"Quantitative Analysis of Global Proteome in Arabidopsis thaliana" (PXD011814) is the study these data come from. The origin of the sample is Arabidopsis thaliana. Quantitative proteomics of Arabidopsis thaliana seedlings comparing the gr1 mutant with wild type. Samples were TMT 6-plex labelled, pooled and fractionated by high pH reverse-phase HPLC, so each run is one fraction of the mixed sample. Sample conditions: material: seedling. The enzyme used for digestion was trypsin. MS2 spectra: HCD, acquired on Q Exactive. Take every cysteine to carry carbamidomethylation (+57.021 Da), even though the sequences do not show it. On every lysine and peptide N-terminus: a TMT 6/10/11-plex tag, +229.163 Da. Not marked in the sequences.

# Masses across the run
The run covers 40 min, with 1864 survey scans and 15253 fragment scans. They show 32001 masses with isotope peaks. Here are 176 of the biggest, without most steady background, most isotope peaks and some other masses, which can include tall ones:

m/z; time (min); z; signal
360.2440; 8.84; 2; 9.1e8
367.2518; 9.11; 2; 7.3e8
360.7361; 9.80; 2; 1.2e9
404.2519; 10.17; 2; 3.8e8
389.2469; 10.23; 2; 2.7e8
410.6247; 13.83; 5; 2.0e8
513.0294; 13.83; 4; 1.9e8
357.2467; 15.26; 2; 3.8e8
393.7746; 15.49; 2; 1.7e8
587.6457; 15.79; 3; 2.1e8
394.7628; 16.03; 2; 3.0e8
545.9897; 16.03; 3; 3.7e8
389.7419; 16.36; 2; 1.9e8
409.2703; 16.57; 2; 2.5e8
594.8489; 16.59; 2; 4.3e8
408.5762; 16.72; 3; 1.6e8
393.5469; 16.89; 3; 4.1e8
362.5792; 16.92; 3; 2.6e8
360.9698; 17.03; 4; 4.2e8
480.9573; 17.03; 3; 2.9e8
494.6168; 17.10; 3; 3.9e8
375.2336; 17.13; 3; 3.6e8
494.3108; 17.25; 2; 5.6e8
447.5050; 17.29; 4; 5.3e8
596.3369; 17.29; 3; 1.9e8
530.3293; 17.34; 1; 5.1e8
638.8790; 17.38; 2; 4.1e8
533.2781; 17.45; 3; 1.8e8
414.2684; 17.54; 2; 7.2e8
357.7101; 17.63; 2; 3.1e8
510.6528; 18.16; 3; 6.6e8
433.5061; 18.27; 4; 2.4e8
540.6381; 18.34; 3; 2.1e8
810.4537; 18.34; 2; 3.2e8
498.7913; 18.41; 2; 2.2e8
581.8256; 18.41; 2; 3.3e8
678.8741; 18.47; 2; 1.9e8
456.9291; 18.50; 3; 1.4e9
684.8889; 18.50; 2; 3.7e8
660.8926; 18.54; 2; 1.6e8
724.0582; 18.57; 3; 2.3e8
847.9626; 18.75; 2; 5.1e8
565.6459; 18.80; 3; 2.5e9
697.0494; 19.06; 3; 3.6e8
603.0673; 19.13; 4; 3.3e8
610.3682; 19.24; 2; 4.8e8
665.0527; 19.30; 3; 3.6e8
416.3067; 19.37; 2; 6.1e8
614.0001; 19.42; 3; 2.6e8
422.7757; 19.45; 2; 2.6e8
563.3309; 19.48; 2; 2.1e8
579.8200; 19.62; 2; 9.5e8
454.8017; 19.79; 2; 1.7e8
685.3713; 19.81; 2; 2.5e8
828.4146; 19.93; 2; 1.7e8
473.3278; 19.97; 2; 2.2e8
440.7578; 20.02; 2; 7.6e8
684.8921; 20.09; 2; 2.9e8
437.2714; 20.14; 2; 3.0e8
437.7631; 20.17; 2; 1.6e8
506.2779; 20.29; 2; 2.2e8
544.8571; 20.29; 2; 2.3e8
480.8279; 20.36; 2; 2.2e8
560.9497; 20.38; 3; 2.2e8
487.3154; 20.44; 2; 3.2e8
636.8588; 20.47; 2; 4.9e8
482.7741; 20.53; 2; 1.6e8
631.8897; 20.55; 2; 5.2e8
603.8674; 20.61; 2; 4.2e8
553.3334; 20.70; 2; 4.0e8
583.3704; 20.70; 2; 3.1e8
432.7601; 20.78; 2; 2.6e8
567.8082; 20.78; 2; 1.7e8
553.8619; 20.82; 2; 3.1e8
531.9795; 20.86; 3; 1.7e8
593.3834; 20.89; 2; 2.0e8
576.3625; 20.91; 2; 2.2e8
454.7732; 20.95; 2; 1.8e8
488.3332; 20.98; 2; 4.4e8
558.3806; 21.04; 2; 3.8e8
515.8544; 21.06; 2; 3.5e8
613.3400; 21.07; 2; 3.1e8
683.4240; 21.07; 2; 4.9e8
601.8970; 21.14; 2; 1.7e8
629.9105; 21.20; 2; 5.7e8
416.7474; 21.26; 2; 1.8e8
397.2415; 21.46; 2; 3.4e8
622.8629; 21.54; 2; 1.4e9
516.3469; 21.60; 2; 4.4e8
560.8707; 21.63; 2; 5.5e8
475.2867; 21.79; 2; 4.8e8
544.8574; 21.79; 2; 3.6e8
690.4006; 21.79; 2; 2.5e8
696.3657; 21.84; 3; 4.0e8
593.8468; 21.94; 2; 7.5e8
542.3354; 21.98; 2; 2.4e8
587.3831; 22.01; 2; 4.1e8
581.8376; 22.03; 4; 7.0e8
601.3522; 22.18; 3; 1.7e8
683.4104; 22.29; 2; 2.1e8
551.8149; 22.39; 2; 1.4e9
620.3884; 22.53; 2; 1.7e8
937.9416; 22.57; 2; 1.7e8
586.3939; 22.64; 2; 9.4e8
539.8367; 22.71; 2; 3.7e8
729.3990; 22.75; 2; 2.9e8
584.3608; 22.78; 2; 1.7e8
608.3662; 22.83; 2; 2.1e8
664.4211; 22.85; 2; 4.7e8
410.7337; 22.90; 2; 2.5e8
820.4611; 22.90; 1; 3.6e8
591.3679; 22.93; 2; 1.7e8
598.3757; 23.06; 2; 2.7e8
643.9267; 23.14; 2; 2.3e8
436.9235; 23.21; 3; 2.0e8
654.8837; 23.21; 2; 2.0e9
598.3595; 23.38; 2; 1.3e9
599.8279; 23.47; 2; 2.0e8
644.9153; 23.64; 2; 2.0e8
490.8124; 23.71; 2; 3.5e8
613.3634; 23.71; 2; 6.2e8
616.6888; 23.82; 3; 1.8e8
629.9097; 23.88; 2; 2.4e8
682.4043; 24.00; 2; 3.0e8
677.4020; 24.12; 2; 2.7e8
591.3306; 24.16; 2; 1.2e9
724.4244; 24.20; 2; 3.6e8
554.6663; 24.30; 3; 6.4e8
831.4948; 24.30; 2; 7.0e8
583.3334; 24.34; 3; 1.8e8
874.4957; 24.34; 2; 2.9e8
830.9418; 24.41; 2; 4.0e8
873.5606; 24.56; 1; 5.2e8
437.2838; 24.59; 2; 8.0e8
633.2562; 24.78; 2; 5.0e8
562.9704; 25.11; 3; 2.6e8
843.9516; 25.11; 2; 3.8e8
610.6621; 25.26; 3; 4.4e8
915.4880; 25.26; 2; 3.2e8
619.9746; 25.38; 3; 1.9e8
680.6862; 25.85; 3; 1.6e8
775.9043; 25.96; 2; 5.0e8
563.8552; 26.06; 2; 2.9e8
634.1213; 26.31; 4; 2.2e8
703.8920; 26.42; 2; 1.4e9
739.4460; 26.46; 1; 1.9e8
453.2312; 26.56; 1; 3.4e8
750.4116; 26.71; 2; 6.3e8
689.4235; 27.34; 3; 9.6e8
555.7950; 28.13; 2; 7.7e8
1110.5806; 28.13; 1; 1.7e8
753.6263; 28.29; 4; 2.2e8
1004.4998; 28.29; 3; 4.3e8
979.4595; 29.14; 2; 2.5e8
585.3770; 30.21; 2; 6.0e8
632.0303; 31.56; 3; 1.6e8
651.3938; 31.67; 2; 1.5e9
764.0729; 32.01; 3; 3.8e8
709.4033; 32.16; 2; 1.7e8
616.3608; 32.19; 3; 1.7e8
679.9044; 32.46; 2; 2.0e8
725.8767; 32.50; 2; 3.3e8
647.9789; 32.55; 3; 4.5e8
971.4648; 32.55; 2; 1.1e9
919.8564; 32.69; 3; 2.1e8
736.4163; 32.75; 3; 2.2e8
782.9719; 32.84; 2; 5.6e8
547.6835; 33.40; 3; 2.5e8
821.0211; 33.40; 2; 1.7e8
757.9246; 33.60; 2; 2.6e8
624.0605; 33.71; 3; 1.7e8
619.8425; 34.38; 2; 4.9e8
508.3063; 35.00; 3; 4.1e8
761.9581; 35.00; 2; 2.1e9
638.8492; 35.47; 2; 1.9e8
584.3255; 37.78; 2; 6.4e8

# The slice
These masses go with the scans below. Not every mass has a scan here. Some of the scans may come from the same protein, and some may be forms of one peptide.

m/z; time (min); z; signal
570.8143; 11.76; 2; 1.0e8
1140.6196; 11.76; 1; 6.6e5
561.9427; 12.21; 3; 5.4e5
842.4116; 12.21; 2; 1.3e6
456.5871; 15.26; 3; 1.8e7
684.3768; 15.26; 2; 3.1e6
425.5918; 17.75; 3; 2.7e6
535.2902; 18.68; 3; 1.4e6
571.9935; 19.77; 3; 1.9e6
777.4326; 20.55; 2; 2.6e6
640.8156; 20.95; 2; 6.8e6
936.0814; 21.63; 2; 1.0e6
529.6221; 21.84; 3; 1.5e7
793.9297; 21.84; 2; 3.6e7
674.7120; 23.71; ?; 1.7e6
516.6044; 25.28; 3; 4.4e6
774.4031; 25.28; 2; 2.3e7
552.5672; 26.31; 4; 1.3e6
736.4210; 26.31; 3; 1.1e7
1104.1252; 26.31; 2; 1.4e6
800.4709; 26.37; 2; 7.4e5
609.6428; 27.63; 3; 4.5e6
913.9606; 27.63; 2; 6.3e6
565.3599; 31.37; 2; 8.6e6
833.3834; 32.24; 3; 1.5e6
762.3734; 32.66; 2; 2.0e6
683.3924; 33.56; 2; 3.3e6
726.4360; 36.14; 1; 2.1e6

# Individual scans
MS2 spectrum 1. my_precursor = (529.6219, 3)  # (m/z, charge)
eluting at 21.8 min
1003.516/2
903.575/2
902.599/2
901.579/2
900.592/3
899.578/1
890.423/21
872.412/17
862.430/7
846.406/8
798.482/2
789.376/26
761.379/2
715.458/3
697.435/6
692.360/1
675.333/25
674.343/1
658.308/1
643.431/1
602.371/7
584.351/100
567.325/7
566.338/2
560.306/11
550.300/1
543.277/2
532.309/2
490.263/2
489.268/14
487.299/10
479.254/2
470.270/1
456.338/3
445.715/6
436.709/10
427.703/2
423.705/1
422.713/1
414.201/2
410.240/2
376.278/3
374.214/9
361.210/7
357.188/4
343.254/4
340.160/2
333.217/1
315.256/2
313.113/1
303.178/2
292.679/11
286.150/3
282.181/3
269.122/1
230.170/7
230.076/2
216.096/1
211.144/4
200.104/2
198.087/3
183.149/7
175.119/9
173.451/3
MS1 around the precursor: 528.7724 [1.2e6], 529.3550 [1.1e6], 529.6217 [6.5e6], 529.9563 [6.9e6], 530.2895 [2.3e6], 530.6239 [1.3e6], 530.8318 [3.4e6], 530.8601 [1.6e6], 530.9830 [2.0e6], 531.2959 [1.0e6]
Rank 1: MQADNTLPLAQR, probability 99%
From: Mitochondrial dicarboxylate/tricarboxylate transporter DTC (DTC, Q9C5M0)
Annotation:
175.119,y1+
303.178,y2+
374.214,y3+
487.299,y4+
584.351,y5+
292.679,y5++
697.435,y6+
798.482,y7+
361.210,b1+
489.268,b2+
560.306,b3+
675.333,b4+
789.376,b5+
890.423,b6+
1003.516,b7+
286.150,y2-NH3+
357.188,y3-NH3+
470.270,y4-NH3+
567.325,y5-NH3+
543.277,b3-NH3+
658.308,b4-NH3+
872.412,b6-H2O+
333.217,a1+
532.309,a3+
761.379,a5+
862.430,a6+
183.149,internal LP-CO
198.087,internal NT-H2O
200.104,internal QA
211.144,internal LP
216.096,internal NT
230.076,internal DN
282.181,internal PLA
410.240,internal PLAQ
230.170,tag ion

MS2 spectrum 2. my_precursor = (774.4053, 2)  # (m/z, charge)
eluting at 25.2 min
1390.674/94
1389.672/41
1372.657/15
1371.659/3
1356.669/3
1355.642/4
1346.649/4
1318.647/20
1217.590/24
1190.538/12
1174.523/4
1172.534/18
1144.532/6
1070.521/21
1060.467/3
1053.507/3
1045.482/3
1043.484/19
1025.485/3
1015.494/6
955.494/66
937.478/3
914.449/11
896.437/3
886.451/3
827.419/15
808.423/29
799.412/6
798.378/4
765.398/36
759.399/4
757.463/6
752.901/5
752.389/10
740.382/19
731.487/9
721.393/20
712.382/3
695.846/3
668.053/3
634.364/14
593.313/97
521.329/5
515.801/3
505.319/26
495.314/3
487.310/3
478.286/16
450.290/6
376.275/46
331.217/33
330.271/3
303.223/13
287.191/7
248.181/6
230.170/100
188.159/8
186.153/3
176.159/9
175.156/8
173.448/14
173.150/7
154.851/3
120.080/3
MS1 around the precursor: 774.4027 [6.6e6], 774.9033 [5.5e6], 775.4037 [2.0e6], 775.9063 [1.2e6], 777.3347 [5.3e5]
Rank 1: TFDFSSEEK, probability 99%
From: Valyl-tRNA synthetase (AT9943_LOCUS19329, A0A7G2F850)
Annotation:
376.275,y1+
505.319,y2+
634.364,y3+
721.393,y4+
808.423,y5+
955.494,y6+
1070.521,y7+
1217.590,y8+
331.217,b1+
478.286,b2+
593.313,b3+
740.382,b4+
827.419,b5+
914.449,b6+
1043.484,b7+
1172.534,b8+
487.310,y2-H2O+
937.478,y6-H2O+
896.437,b6-H2O+
1025.485,b7-H2O+
303.223,a1+
450.290,a2+
712.382,a4+
886.451,a6+
1015.494,a7+
1144.532,a8+
765.398,precursor-H2O++
120.080,imm(F)
230.170,tag ion

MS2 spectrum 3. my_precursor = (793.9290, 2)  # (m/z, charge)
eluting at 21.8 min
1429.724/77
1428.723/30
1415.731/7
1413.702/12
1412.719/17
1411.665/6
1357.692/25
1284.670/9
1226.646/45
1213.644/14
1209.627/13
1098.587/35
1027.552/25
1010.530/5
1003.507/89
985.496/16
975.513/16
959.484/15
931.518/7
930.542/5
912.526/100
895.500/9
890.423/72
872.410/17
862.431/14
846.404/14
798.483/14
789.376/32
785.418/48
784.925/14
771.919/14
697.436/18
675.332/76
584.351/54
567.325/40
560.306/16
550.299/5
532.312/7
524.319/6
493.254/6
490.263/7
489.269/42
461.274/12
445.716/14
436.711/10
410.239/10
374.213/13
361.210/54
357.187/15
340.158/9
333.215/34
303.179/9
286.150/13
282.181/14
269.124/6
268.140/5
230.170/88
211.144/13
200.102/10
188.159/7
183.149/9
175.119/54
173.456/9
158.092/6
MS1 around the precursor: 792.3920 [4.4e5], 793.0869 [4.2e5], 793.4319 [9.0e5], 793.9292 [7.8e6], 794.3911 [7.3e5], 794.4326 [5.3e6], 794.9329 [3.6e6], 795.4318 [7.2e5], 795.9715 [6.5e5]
Same neutral mass as scan 1, at another charge and at about the same time. Recurring here: scan 1's b6+, b7+, y1+, y2+, y3+, y5+, y6+ and y7+.
Rank 1: MQADNTLPLAQR, probability 99%
From: Mitochondrial dicarboxylate/tricarboxylate transporter DTC (DTC, Q9C5M0)
Annotation:
175.119,y1+
303.179,y2+
374.213,y3+
584.351,y5+
697.436,y6+
798.483,y7+
912.526,y8+
1027.552,y9+
1098.587,y10+
1226.646,y11+
361.210,b1+
489.269,b2+
560.306,b3+
675.332,b4+
789.376,b5+
890.423,b6+
1003.507,b7+
1213.644,b9+
1284.670,b10+
158.092,y1-NH3+
286.150,y2-NH3+
357.187,y3-NH3+
567.325,y5-NH3+
895.500,y8-NH3+
1010.530,y9-NH3+
1209.627,y11-NH3+
872.410,b6-H2O+
985.496,b7-H2O+
333.215,a1+
461.274,a2+
532.312,a3+
862.431,a6+
975.513,a7+
784.925,precursor-H2O++
785.418,precursor-NH3++
183.149,internal LP-CO
200.102,internal QA
211.144,internal LP
282.181,internal PLA
410.239,internal PLAQ
230.170,tag ion

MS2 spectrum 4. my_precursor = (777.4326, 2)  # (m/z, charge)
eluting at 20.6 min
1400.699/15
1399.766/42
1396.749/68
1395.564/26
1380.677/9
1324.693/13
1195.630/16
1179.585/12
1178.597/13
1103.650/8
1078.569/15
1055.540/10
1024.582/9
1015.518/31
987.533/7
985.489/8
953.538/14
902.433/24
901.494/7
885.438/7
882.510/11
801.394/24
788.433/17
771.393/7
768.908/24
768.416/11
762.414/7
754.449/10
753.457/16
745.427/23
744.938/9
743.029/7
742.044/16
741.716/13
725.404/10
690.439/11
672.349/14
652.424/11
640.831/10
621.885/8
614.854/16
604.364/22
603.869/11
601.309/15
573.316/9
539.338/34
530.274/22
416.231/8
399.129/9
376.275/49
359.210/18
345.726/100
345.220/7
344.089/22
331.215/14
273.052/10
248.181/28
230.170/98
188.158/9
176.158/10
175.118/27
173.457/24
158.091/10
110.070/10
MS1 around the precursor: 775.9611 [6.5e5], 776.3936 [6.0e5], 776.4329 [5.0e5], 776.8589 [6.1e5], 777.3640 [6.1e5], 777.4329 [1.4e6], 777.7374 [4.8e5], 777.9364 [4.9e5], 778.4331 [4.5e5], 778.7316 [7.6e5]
Rank 1: EGNAAETLYK, probability 99%
From: Patellin-6 (PATL6, Q9SCU1)
Annotation:
376.275,y1+
539.338,y2+
652.424,y3+
753.457,y4+
882.510,y5+
953.538,y6+
1024.582,y7+
1195.630,y9+
359.210,b1+
416.231,b2+
530.274,b3+
601.309,b4+
672.349,b5+
801.394,b6+
902.433,b7+
1015.518,b8+
1178.597,b9+
331.215,a1+
573.316,a4+
768.416,precursor-H2O++
768.908,precursor-NH3++
230.170,tag ion

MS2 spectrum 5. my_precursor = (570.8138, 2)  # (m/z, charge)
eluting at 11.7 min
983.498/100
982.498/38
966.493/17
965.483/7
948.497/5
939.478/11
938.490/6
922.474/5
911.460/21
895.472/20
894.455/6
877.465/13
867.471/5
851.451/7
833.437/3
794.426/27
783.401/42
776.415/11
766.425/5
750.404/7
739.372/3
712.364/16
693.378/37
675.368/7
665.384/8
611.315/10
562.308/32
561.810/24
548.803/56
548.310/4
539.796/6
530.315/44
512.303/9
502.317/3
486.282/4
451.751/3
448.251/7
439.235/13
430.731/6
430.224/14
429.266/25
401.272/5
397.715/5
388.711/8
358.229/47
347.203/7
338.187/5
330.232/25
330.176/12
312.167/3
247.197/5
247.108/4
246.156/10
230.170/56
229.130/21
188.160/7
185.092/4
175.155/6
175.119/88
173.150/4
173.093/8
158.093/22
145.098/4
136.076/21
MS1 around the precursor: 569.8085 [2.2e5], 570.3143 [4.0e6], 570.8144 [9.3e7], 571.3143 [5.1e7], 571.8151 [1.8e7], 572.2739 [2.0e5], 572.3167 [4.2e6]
Rank 1: QATYTTAR, probability 99%
From: Mitochondrial dicarboxylate/tricarboxylate transporter DTC (DTC, Q9C5M0)
Annotation:
175.119,y1+
246.156,y2+
347.203,y3+
448.251,y4+
611.315,y5+
712.364,y6+
783.401,y7+
358.229,b1+
429.266,b2+
530.315,b3+
693.378,b4+
794.426,b5+
895.472,b6+
158.093,y1-NH3+
229.130,y2-NH3+
330.176,y3-NH3+
512.303,b3-H2O+
675.368,b4-H2O+
776.415,b5-H2O+
877.465,b6-H2O+
948.497,b7-H2O+
330.232,a1+
401.272,a2+
502.317,a3+
665.384,a4+
766.425,a5+
561.810,precursor-H2O++
145.098,internal AT-CO
173.093,internal AT
136.076,imm(Y)
230.170,tag ion
562.308,precursor-H2O++ isotope

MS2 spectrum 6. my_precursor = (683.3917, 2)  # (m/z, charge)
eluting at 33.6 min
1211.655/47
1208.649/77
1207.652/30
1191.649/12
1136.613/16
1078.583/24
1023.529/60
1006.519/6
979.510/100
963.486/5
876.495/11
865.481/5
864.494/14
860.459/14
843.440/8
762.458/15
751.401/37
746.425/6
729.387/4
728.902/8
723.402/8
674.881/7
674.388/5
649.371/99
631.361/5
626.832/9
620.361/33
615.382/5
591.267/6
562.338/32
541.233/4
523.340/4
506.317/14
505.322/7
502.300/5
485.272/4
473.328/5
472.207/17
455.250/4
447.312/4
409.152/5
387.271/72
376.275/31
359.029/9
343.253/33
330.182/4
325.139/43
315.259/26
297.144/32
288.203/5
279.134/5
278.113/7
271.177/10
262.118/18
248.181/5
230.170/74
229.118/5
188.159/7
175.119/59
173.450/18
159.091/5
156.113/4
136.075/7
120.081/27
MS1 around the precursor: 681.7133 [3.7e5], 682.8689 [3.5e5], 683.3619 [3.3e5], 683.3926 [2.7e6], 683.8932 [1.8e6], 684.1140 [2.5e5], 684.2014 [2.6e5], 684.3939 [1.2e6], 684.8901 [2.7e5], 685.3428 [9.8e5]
Rank 1: IYNMIDVLR, probability 99%
From: 4-hydroxy-tetrahydrodipicolinate reductase 1, chloroplastic (DAPB1, O80574) (or a close relative)
Annotation:
175.119,y1+
288.203,y2+
387.271,y3+
502.300,y4+
615.382,y5+
746.425,y6+
860.459,y7+
1023.529,y8+
343.253,b1+
506.317,b2+
620.361,b3+
751.401,b4+
979.510,b6+
1078.583,b7+
271.177,y2-NH3+
485.272,y4-NH3+
843.440,y7-NH3+
315.259,a1+
723.402,a4+
674.388,precursor-H2O++
674.881,precursor-NH3++
229.118,internal ID
278.113,internal YN
409.152,internal YNM
136.075,imm(Y)
230.170,tag ion

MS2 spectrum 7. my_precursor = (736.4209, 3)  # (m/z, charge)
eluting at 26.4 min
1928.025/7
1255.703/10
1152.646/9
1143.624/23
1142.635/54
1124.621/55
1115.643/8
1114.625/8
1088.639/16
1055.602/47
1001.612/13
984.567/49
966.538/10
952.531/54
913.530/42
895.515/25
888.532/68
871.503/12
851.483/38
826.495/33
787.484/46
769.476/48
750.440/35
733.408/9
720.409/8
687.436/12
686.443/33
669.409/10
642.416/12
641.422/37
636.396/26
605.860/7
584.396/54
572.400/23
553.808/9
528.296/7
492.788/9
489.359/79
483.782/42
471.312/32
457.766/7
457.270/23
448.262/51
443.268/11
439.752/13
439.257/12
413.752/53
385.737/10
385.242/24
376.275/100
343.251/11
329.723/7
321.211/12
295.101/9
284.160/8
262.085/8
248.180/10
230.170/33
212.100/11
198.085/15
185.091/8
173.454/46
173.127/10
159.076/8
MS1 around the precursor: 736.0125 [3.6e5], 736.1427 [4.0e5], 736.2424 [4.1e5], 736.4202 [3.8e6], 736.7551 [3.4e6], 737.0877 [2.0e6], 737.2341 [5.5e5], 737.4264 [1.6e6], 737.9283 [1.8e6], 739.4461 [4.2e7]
Rank 1: IQLGQGSAASITTNM(ox)LK, probability 99%
From: Mitochondrial dicarboxylate/tricarboxylate transporter DTC (DTC, Q9C5M0)
Annotation:
376.275,y1+
489.359,y2+
636.396,y3+
750.440,y4+
851.483,y5+
952.531,y6+
1152.646,y8+
343.251,b1+
471.312,b2+
584.396,b3+
641.422,b4+
769.476,b5+
826.495,b6+
913.530,b7+
984.567,b8+
1055.602,b9+
1142.635,b10+
572.400,y3-CH4SO+
686.443,y4-CH4SO+
733.408,y4-NH3+
787.484,y5-CH4SO+
888.532,y6-CH4SO+
1001.612,y7-CH4SO+
895.515,b7-H2O+
1124.621,b10-H2O+
159.076,internal SA
262.085,internal NM(ox)
230.170,tag ion

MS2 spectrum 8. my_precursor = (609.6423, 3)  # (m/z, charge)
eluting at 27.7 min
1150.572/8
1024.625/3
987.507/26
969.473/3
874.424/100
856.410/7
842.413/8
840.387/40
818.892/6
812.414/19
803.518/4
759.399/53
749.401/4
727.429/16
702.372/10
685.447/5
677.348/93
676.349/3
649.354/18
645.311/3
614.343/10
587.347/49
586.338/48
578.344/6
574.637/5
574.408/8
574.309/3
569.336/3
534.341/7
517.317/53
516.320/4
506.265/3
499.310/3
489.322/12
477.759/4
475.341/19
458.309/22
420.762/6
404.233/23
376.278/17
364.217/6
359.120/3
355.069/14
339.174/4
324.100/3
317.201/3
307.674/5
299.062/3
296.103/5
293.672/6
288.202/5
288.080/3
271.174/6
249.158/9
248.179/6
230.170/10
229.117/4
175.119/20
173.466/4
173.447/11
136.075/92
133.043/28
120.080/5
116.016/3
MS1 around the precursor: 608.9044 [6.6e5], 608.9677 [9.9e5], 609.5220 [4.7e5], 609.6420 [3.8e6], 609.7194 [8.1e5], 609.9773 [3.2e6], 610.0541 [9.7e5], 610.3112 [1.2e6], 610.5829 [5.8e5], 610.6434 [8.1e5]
Rank 1: SSICYIDGDEGILR, probability 99%
From: Citrate synthase 2, peroxisomal (CSY2, Q9LXS6)
Annotation:
175.119,y1+
288.202,y2+
458.309,y4+
587.347,y5+
702.372,y6+
759.399,y7+
874.424,y8+
987.507,y9+
1150.572,y10+
317.201,b1+
404.233,b2+
517.317,b3+
677.348,b4+
271.174,y2-NH3+
569.336,y5-H2O+
856.410,y8-H2O+
499.310,b3-H2O+
489.322,a3+
649.354,a4+
229.117,internal ID
288.080,internal DGD
296.103,internal CY-CO
324.100,internal CY
359.120,internal GDEG
133.043,imm(C(cam))
136.075,imm(Y)
230.170,tag ion
Further peaks fit a co-eluting peptide: QQQILLATQVVK [z=3] - y2+ 475.341, y3+ 574.408, b3+ 614.343, b4+ 727.429, y5+ 803.518

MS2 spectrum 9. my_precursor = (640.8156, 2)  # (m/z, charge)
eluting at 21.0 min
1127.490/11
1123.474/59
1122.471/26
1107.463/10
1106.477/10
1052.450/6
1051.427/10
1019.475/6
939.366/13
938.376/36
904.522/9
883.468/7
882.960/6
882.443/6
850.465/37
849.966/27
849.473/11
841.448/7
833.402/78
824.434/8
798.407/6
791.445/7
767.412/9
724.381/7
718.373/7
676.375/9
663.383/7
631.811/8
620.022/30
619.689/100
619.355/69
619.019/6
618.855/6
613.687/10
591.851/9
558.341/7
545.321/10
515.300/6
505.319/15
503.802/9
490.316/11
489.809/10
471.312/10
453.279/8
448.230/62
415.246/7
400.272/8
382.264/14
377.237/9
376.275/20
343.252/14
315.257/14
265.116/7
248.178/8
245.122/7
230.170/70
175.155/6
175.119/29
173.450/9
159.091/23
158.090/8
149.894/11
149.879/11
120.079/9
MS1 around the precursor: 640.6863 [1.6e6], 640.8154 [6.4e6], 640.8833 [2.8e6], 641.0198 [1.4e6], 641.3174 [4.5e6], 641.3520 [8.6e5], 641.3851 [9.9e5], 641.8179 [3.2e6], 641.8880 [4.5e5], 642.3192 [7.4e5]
Rank 1: LGASCDWSR, probability 99%
From: Valyl-tRNA synthetase (AT9943_LOCUS19329, A0A7G2F850)
Annotation:
175.119,y1+
448.230,y3+
938.376,y8+
343.252,b1+
400.272,b2+
471.312,b3+
558.341,b4+
718.373,b5+
833.402,b6+
1019.475,b7+
158.090,y1-NH3+
245.122,y2-NH3+
382.264,b2-H2O+
315.257,a1+
631.811,precursor-H2O++
159.091,imm(W)
230.170,tag ion

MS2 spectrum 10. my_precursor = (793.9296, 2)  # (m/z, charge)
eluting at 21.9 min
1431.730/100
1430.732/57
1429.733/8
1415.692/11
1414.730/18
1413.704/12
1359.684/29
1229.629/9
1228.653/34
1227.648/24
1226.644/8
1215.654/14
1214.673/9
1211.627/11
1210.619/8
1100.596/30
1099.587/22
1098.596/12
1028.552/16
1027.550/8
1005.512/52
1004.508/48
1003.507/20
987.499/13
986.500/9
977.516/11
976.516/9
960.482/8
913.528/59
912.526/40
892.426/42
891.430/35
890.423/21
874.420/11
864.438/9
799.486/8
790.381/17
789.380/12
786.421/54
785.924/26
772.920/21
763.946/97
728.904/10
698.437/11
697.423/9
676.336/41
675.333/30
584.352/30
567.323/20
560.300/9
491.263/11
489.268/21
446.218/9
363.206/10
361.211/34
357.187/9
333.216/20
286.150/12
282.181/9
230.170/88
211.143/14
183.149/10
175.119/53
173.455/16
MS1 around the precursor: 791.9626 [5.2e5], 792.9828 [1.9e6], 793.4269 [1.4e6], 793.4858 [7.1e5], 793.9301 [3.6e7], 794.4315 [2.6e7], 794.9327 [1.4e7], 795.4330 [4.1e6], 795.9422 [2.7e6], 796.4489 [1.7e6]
Same neutral mass as scan 1, at another charge and at about the same time. The peaks in common include that scan's b2+, b3+, b4+, b5+, b6+, b7+, y1+ and y5+.
Rank 1: MQADNTLPLAQR, probability 99%
From: Mitochondrial dicarboxylate/tricarboxylate transporter DTC (DTC, Q9C5M0)
Annotation:
175.119,y1+
584.352,y5+
912.526,y8+
1027.550,y9+
1098.596,y10+
1226.644,y11+
361.211,b1+
489.268,b2+
560.300,b3+
675.333,b4+
789.380,b5+
890.423,b6+
1003.507,b7+
286.150,y2-NH3+
357.187,y3-NH3+
567.323,y5-NH3+
333.216,a1+
282.181,internal PLA
230.170,tag ion

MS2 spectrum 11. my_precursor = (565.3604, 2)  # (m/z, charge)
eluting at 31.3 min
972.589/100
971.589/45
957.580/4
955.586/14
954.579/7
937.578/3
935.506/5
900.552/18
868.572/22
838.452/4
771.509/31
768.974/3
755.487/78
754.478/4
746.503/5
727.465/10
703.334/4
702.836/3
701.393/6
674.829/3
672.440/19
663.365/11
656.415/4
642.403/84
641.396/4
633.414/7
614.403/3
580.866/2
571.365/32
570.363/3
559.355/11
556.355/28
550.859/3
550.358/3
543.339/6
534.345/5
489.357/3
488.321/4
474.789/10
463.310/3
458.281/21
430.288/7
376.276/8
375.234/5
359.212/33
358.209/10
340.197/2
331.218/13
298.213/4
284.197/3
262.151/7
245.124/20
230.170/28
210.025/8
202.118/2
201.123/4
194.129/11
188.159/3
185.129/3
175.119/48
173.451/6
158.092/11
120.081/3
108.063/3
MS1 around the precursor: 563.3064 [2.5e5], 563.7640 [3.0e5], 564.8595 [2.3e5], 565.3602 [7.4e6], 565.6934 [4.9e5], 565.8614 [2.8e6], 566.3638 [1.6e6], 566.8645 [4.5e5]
Rank 1: EVLALLSR, probability 99%
From: Valyl-tRNA synthetase (AT9943_LOCUS19329, A0A7G2F850) (or a close relative)
Annotation:
175.119,y1+
262.151,y2+
375.234,y3+
488.321,y4+
559.355,y5+
672.440,y6+
771.509,y7+
359.212,b1+
458.281,b2+
571.365,b3+
642.403,b4+
755.487,b5+
868.572,b6+
158.092,y1-NH3+
245.124,y2-NH3+
358.209,y3-NH3+
754.478,y7-NH3+
331.218,a1+
430.288,a2+
614.403,a4+
556.355,precursor-H2O++
185.129,internal LA
201.123,internal LS
284.197,internal VLA
298.213,internal LAL
230.170,tag ion

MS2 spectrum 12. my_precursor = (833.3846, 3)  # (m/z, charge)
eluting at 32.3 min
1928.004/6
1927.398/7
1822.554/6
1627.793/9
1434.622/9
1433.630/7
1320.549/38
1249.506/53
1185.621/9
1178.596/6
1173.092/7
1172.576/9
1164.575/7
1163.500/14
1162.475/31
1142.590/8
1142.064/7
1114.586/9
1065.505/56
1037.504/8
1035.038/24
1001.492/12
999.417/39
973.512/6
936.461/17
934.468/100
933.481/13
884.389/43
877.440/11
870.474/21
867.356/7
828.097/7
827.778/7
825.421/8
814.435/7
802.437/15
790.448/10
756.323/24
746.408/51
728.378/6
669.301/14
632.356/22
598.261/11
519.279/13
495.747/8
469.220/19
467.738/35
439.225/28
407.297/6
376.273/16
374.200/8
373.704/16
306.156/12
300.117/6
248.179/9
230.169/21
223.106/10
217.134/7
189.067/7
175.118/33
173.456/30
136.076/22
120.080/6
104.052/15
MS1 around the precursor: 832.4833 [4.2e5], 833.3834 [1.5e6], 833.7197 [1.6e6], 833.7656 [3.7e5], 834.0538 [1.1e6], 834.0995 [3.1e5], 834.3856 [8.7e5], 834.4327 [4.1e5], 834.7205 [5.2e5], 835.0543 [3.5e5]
Rank 1: AM(ox)ALNMGMLASYDQSAEYMR, probability 99%
From: Mitochondrial dicarboxylate/tricarboxylate transporter DTC (DTC, Q9C5M0)
Annotation:
175.118,y1+
306.156,y2+
469.220,y3+
598.261,y4+
669.301,y5+
756.323,y6+
884.389,y7+
999.417,y8+
1162.475,y9+
1249.506,y10+
1320.549,y11+
1433.630,y12+
519.279,b3+
632.356,b4+
746.408,b5+
877.440,b6+
934.468,b7+
1065.505,b8+
1178.596,b9+
867.356,y7-NH3+
1114.586,b9-CH4SO+
1185.621,b10-CH4SO+
1037.504,a8+
189.067,internal MG
104.052,imm(M)
136.076,imm(Y)
230.169,tag ion
1434.622,y12+ isotope

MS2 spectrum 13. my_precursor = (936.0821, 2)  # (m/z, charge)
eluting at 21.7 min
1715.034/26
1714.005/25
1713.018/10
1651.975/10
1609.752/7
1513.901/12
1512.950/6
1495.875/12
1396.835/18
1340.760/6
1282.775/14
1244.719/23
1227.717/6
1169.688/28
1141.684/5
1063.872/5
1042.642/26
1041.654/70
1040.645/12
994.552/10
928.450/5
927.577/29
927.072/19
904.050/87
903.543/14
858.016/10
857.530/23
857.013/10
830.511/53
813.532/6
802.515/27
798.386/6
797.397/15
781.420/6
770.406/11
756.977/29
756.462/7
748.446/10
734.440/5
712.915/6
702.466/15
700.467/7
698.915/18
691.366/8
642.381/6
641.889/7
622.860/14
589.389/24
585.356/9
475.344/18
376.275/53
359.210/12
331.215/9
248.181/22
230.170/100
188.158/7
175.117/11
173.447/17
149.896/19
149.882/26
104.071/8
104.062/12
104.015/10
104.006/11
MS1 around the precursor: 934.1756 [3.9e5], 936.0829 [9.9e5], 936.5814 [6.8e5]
Rank 1: EGGKPLEINVK, probability 99%
From: Protochlorophyllide-dependent translocon component 52, chloroplastic (PTC52, Q8W496)
Annotation:
376.275,y1+
475.344,y2+
589.389,y3+
702.466,y4+
1041.654,y7+
1512.950,y10+
756.977,y10++
359.210,b1+
830.511,b4+
927.577,b5+
1040.645,b6+
1169.688,b7+
585.356,b7++
1282.775,b8+
641.889,b8++
1396.835,b9+
698.915,b9++
1495.875,b10+
748.446,b10++
331.215,a1+
802.515,a4+
927.072,precursor-H2O++
230.170,tag ion

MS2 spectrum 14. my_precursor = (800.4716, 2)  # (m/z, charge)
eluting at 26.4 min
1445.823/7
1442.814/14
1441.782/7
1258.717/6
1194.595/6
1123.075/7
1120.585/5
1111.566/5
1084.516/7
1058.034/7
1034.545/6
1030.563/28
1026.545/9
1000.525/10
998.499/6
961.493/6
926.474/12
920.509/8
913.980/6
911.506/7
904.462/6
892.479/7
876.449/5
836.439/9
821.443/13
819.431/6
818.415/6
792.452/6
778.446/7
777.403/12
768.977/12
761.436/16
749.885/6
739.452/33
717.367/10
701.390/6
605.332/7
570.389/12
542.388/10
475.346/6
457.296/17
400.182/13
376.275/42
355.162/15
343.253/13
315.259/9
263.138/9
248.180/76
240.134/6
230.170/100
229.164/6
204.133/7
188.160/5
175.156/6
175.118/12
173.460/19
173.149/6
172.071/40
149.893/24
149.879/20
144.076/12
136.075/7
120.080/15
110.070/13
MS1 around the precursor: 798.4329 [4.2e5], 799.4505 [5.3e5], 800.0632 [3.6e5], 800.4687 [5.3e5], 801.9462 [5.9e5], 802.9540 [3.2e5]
Rank 1: INLPEDDVVK, probability 99%
From: Dual specificity protein kinase YAK1 homolog (YAK1, Q8RWH3)
Annotation:
376.275,y1+
475.346,y2+
1030.563,y7+
343.253,b1+
457.296,b2+
570.389,b3+
911.506,b6+
1026.545,b7+
315.259,a1+
542.388,a3+
230.170,tag ion

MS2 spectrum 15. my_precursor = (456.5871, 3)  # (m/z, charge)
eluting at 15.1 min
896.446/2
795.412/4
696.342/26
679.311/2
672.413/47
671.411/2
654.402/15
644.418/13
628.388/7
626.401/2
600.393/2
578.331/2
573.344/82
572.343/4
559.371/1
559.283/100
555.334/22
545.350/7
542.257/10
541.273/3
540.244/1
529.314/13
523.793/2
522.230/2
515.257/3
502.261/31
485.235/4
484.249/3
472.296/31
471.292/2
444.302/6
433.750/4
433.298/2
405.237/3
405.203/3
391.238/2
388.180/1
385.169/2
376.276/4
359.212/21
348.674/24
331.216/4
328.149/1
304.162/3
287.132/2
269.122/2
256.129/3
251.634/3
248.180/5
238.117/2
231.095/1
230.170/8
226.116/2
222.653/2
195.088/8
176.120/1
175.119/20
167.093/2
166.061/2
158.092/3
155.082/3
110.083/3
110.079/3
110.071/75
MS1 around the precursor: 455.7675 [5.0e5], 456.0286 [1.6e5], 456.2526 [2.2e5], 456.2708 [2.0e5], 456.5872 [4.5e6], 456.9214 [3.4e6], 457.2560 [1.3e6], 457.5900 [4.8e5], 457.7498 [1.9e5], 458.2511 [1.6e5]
Rank 1: EITVHGPTER, probability 99%
From: 4-hydroxy-tetrahydrodipicolinate reductase 1, chloroplastic (DAPB1, O80574)
Annotation:
175.119,y1+
304.162,y2+
502.261,y4+
251.634,y4++
559.283,y5+
696.342,y6+
348.674,y6++
795.412,y7+
359.212,b1+
472.296,b2+
573.344,b3+
672.413,b4+
405.237,b5++
433.750,b6++
158.092,y1-NH3+
287.132,y2-NH3+
388.180,y3-NH3+
484.249,y4-H2O+
485.235,y4-NH3+
541.273,y5-H2O+
542.257,y5-NH3+
679.311,y6-NH3+
555.334,b3-H2O+
654.402,b4-H2O+
523.793,b8-H2O++
331.216,a1+
444.302,a2+
545.350,a3+
644.418,a4+
155.082,internal GP
167.093,internal HG-CO
195.088,internal HG
238.117,internal GPT-H2O
256.129,internal GPT
328.149,internal PTE
385.169,internal GPTE
110.071,imm(H)
230.170,tag ion
176.120,y1+ isotope

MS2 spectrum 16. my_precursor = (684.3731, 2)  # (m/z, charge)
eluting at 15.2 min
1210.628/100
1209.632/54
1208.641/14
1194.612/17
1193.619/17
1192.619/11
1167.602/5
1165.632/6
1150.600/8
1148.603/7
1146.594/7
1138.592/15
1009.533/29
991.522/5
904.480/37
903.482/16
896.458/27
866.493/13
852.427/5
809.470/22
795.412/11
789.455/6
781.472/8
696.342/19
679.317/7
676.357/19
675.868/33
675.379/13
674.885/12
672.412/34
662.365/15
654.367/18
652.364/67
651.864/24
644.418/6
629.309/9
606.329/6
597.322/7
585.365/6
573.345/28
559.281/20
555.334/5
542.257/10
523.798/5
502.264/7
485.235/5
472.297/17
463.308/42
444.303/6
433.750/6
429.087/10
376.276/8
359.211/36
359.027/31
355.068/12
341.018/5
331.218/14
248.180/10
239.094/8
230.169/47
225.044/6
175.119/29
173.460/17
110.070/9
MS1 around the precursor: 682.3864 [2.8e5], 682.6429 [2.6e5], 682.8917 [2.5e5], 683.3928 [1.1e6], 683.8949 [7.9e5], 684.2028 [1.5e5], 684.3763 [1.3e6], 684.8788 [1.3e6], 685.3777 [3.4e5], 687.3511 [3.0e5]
Same neutral mass as scan 15, in a different charge state and at about the same time. Shared peaks include that scan's b3+, b4+, b6++, y1+, y4+, y5+, y6+ and y7+.
Rank 1: EITVHGPTER, probability 90%
From: 4-hydroxy-tetrahydrodipicolinate reductase 1, chloroplastic (DAPB1, O80574)
Annotation:
175.119,y1+
502.264,y4+
559.281,y5+
696.342,y6+
795.412,y7+
896.458,y8+
1009.533,y9+
359.211,b1+
472.297,b2+
573.345,b3+
672.412,b4+
809.470,b5+
866.493,b6+
433.750,b6++
597.322,b9++
485.235,y4-NH3+
542.257,y5-NH3+
679.317,y6-NH3+
991.522,y9-H2O+
555.334,b3-H2O+
523.798,b8-H2O++
331.218,a1+
444.303,a2+
644.418,a4+
781.472,a5+
675.868,precursor-NH3++
110.070,imm(H)
230.169,tag ion

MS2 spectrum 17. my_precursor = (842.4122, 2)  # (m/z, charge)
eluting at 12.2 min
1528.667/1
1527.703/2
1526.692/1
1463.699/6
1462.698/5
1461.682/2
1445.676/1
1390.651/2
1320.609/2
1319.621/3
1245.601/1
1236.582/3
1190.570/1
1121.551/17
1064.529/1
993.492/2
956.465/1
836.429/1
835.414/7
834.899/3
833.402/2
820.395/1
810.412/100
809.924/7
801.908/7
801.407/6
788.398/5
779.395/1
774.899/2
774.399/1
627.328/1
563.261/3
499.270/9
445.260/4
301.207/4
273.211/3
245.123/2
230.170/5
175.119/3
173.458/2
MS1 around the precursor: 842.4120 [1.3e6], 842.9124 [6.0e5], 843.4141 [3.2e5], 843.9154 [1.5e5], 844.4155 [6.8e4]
Rank 1: AM(ox)DGAGTGNTSTISR, probability 99%
From: Plastidal glycolate/glycerate translocator 1, chloroplastic (PLGG1, Q9FVQ4)
Annotation:
175.119,y1+
835.414,y8+
993.492,y10+
1064.529,y11+
1121.551,y12+
1236.582,y13+
301.207,b1+
563.261,b3+
245.123,y2-NH3+
1319.621,y14-CH4SO+
499.270,b3-CH4SO+
627.328,b5-CH4SO+
956.465,b9-CH4SO+
273.211,a1+
810.412,precursor-CH4SO++
833.402,precursor-H2O++
230.170,tag ion

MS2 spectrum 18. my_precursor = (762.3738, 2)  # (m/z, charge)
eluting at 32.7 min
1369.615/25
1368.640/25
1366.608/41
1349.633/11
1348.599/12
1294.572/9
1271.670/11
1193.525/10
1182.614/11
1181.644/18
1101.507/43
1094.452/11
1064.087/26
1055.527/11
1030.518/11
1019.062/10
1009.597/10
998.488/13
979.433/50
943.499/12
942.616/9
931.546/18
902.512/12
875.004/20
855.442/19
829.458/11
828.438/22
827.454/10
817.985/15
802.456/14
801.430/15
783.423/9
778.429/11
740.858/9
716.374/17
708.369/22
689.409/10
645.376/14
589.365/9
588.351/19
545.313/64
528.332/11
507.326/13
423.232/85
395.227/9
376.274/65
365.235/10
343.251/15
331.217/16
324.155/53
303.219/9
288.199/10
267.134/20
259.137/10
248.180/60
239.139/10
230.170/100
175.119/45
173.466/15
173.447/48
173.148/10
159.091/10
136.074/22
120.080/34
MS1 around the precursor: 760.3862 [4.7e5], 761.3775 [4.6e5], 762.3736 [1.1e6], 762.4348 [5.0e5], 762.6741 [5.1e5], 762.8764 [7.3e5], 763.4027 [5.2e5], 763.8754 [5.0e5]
Rank 1: TVDYFMDFTR, probability 99%
From: Galactolipid galactosyltransferase SFR2, chloroplastic (SFR2, Q93Y07)
Annotation:
175.119,y1+
423.232,y3+
979.433,y7+
1094.452,y8+
1193.525,y9+
331.217,b1+
545.313,b3+
708.369,b4+
855.442,b5+
1101.507,b7+
1349.633,b9+
259.137,y2-NH3+
303.219,a1+
120.080,imm(F)
136.074,imm(Y)
230.170,tag ion

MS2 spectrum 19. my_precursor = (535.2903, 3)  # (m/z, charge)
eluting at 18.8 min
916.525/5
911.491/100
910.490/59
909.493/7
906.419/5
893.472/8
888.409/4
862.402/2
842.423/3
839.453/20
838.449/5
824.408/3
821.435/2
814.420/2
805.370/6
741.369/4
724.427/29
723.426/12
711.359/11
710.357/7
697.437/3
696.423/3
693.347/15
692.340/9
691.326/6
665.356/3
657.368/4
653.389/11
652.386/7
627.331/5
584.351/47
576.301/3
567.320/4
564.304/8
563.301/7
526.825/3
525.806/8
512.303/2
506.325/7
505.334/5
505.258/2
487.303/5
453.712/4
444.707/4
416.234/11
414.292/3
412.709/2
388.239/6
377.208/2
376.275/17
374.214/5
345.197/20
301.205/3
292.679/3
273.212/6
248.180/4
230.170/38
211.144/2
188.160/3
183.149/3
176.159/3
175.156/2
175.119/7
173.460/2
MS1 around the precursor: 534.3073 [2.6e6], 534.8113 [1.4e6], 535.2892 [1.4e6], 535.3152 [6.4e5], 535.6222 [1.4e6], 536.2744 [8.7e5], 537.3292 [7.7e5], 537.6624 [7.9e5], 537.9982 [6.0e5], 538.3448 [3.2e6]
Rank 1: M(ox)QADNTLPLAQR via the M+1 peak, probability 99%
From: Mitochondrial dicarboxylate/tricarboxylate transporter DTC (DTC, Q9C5M0)
Annotation:
175.119,y1+
374.214,y3+
487.303,y4+
584.351,y5+
292.679,y5++
697.437,y6+
377.208,b1+
505.258,b2+
576.301,b3+
691.326,b4+
805.370,b5+
906.419,b6+
567.320,y5-NH3+
512.303,b3-CH4SO+
627.331,b4-CH4SO+
741.369,b5-CH4SO+
842.423,b6-CH4SO+
888.409,b6-H2O+
230.170,tag ion

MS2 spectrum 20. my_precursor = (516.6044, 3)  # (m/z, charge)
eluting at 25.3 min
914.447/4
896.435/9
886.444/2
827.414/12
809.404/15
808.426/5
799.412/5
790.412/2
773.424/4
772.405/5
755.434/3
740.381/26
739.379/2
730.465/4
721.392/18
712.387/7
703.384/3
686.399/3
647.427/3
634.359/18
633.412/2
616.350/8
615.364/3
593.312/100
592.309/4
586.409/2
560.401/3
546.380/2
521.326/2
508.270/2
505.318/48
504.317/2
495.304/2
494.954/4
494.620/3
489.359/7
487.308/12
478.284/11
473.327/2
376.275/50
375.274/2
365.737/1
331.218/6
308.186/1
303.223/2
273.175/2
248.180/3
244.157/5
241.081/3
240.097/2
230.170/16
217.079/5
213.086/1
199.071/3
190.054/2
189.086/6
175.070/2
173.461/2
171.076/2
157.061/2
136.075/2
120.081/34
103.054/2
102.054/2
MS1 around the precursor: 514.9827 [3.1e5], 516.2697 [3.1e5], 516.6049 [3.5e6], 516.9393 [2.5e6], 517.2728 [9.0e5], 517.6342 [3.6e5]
The same neutral mass as scan 2, in a different charge state and at about the same time. The peaks in common include that scan's b4+, b5+, b6+, y1+, y2+, y3+, y4+ and y5+.
Rank 1: TFDFSSEEK, probability 99%
From: Valyl-tRNA synthetase (AT9943_LOCUS19329, A0A7G2F850)
Annotation:
376.275,y1+
505.318,y2+
634.359,y3+
721.392,y4+
808.426,y5+
331.218,b1+
478.284,b2+
593.312,b3+
740.381,b4+
827.414,b5+
914.447,b6+
487.308,y2-H2O+
244.157,y2-H2O++
616.350,y3-H2O+
703.384,y4-H2O+
790.412,y5-H2O+
809.404,b5-H2O+
896.435,b6-H2O+
303.223,a1+
712.387,a4+
799.412,a5+
886.444,a6+
157.061,internal SS-H2O
175.070,internal SS
102.054,imm(E)
120.081,imm(F)
230.170,tag ion

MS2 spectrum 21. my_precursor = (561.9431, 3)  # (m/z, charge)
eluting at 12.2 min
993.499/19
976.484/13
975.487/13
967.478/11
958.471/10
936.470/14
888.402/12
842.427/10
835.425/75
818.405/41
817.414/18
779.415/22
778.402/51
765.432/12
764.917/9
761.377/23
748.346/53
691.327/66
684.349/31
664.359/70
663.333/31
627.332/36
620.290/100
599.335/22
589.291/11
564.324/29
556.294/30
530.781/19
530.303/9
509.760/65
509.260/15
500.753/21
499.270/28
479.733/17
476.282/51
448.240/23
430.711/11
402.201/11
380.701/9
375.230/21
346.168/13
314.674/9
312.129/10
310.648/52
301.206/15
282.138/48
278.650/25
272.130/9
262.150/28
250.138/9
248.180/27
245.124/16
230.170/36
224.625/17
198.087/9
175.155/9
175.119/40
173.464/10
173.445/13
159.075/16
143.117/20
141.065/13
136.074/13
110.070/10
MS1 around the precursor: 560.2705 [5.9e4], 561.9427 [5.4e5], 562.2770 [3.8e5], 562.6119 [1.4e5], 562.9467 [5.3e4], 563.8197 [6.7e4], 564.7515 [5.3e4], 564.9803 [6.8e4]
Same neutral mass as scan 17, in a different charge state and at about the same time. Recurring here: scan 17's b1+, y1+, y8+ and y10+.
Rank 1: AM(ox)DGAGTGNTSTISR, probability 99%
From: Plastidal glycolate/glycerate translocator 1, chloroplastic (PLGG1, Q9FVQ4)
Annotation:
175.119,y1+
262.150,y2+
375.230,y3+
476.282,y4+
664.359,y6+
778.402,y7+
835.425,y8+
936.470,y9+
993.499,y10+
301.206,b1+
448.240,b2+
620.290,b4+
691.327,b5+
748.346,b6+
245.124,y2-NH3+
761.377,y7-NH3+
380.701,y7-H2O++
817.414,y8-H2O+
818.405,y8-NH3+
975.487,y10-H2O+
499.270,b3-CH4SO+
556.294,b4-CH4SO+
627.332,b5-CH4SO+
684.349,b6-CH4SO+
888.402,b8-H2O+
663.333,a5+
141.065,internal GT-H2O
159.075,internal GT
230.170,tag ion
976.484,y10-H2O+ isotope

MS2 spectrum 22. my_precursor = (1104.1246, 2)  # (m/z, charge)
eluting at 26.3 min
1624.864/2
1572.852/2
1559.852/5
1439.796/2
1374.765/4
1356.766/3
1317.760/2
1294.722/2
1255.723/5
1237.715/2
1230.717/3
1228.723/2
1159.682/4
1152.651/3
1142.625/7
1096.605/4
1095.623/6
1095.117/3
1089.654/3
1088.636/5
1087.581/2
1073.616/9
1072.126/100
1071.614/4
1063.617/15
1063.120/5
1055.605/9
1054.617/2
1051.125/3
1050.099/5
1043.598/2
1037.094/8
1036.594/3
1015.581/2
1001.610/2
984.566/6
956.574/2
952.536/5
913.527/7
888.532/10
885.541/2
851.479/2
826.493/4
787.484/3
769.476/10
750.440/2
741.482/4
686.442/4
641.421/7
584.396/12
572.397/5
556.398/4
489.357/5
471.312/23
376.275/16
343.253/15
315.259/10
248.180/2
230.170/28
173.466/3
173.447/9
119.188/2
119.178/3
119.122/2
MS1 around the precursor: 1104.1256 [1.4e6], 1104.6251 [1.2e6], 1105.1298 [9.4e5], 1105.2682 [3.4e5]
The same neutral mass as scan 7, at another charge and at about the same time. Shared peaks include that scan's b9+, b10+, y1+, y2+, y4+, y5+, y6+ and y8+.
Rank 1: IQLGQGSAASITTNM(ox)LK, probability 99%
From: Mitochondrial dicarboxylate/tricarboxylate transporter DTC (DTC, Q9C5M0)
Annotation:
376.275,y1+
489.357,y2+
750.440,y4+
851.479,y5+
952.536,y6+
1152.651,y8+
1294.722,y10+
343.253,b1+
471.312,b2+
584.396,b3+
641.421,b4+
769.476,b5+
826.493,b6+
913.527,b7+
984.566,b8+
1055.605,b9+
1142.625,b10+
1255.723,b11+
1356.766,b12+
572.397,y3-CH4SO+
686.442,y4-CH4SO+
787.484,y5-CH4SO+
888.532,y6-CH4SO+
1159.682,y9-CH4SO+
1230.717,y10-CH4SO+
1317.760,y11-CH4SO+
1559.852,y14-CH4SO+
1237.715,b11-H2O+
1439.796,b13-H2O+
315.259,a1+
556.398,a3+
741.482,a5+
956.574,a8+
1072.126,precursor-CH4SO++
1095.117,precursor-H2O++
1095.623,precursor-NH3++
230.170,tag ion

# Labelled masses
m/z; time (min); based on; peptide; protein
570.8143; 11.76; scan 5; QATYTTAR; DTC
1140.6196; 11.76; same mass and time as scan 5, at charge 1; QATYTTAR; DTC
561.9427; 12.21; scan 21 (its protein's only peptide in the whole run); AM(ox)DGAGTGNTSTISR; PLGG1 (rests on one peptide)
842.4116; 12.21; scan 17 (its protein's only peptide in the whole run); AM(ox)DGAGTGNTSTISR; PLGG1 (rests on one peptide)
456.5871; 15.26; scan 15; EITVHGPTER; DAPB1
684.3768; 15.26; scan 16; EITVHGPTER; DAPB1
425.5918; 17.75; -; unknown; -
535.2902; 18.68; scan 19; M(ox)QADNTLPLAQR via the M+1 peak; DTC
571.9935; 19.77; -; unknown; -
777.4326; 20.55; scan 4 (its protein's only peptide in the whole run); EGNAAETLYK; PATL6 (rests on one peptide)
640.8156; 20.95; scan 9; LGASCDWSR; Valyl-tRNA synthetase (A0A7G2F850)
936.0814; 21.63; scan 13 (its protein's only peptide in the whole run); EGGKPLEINVK; PTC52 (rests on one peptide)
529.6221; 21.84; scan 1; MQADNTLPLAQR; DTC
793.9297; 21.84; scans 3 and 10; MQADNTLPLAQR; DTC
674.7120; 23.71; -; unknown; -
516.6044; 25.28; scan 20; TFDFSSEEK; Valyl-tRNA synthetase (A0A7G2F850)
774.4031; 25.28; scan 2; TFDFSSEEK; Valyl-tRNA synthetase (A0A7G2F850)
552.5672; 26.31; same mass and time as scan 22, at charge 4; IQLGQGSAASITTNM(ox)LK; DTC
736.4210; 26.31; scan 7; IQLGQGSAASITTNM(ox)LK; DTC
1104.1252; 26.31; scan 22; IQLGQGSAASITTNM(ox)LK; DTC
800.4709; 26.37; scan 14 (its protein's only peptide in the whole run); INLPEDDVVK; YAK1 (rests on one peptide)
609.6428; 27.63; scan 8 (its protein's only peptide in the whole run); SSICYIDGDEGILR; CSY2 (rests on one peptide)
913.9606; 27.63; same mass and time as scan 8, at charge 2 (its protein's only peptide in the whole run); SSICYIDGDEGILR; CSY2 (rests on one peptide)
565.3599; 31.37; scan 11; EVLALLSR; Valyl-tRNA synthetase (A0A7G2F850) (or a close relative)
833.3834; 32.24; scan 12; AM(ox)ALNMGMLASYDQSAEYMR; DTC
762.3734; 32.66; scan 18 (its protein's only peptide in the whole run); TVDYFMDFTR; SFR2 (rests on one peptide)
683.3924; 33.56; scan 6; IYNMIDVLR; DAPB1 (or a close relative)
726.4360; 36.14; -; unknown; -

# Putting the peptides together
- Scans 1, 3, 5, 7, 10, 12, 19 and 22: 4 peptides of Mitochondrial dicarboxylate/tricarboxylate transporter DTC (DTC, Q9C5M0). These scans cover residues 42-58, 76-83, 133-144 and 177-196 of its 298 residues.
- Scans 2, 9, 11 and 20: 3 peptides of Valyl-tRNA synthetase (AT9943_LOCUS19329, A0A7G2F850). These scans cover residues 859-867, 985-993 and 1642-1649 of its 2462 residues. 1 of the peptides could also come from a close relative.
- Scans 6, 15 and 16: 2 peptides of 4-hydroxy-tetrahydrodipicolinate reductase 1, chloroplastic (DAPB1, O80574). These scans cover residues 120-129 and 334-342 of its 347 residues. 1 of the peptides could also come from a close relative.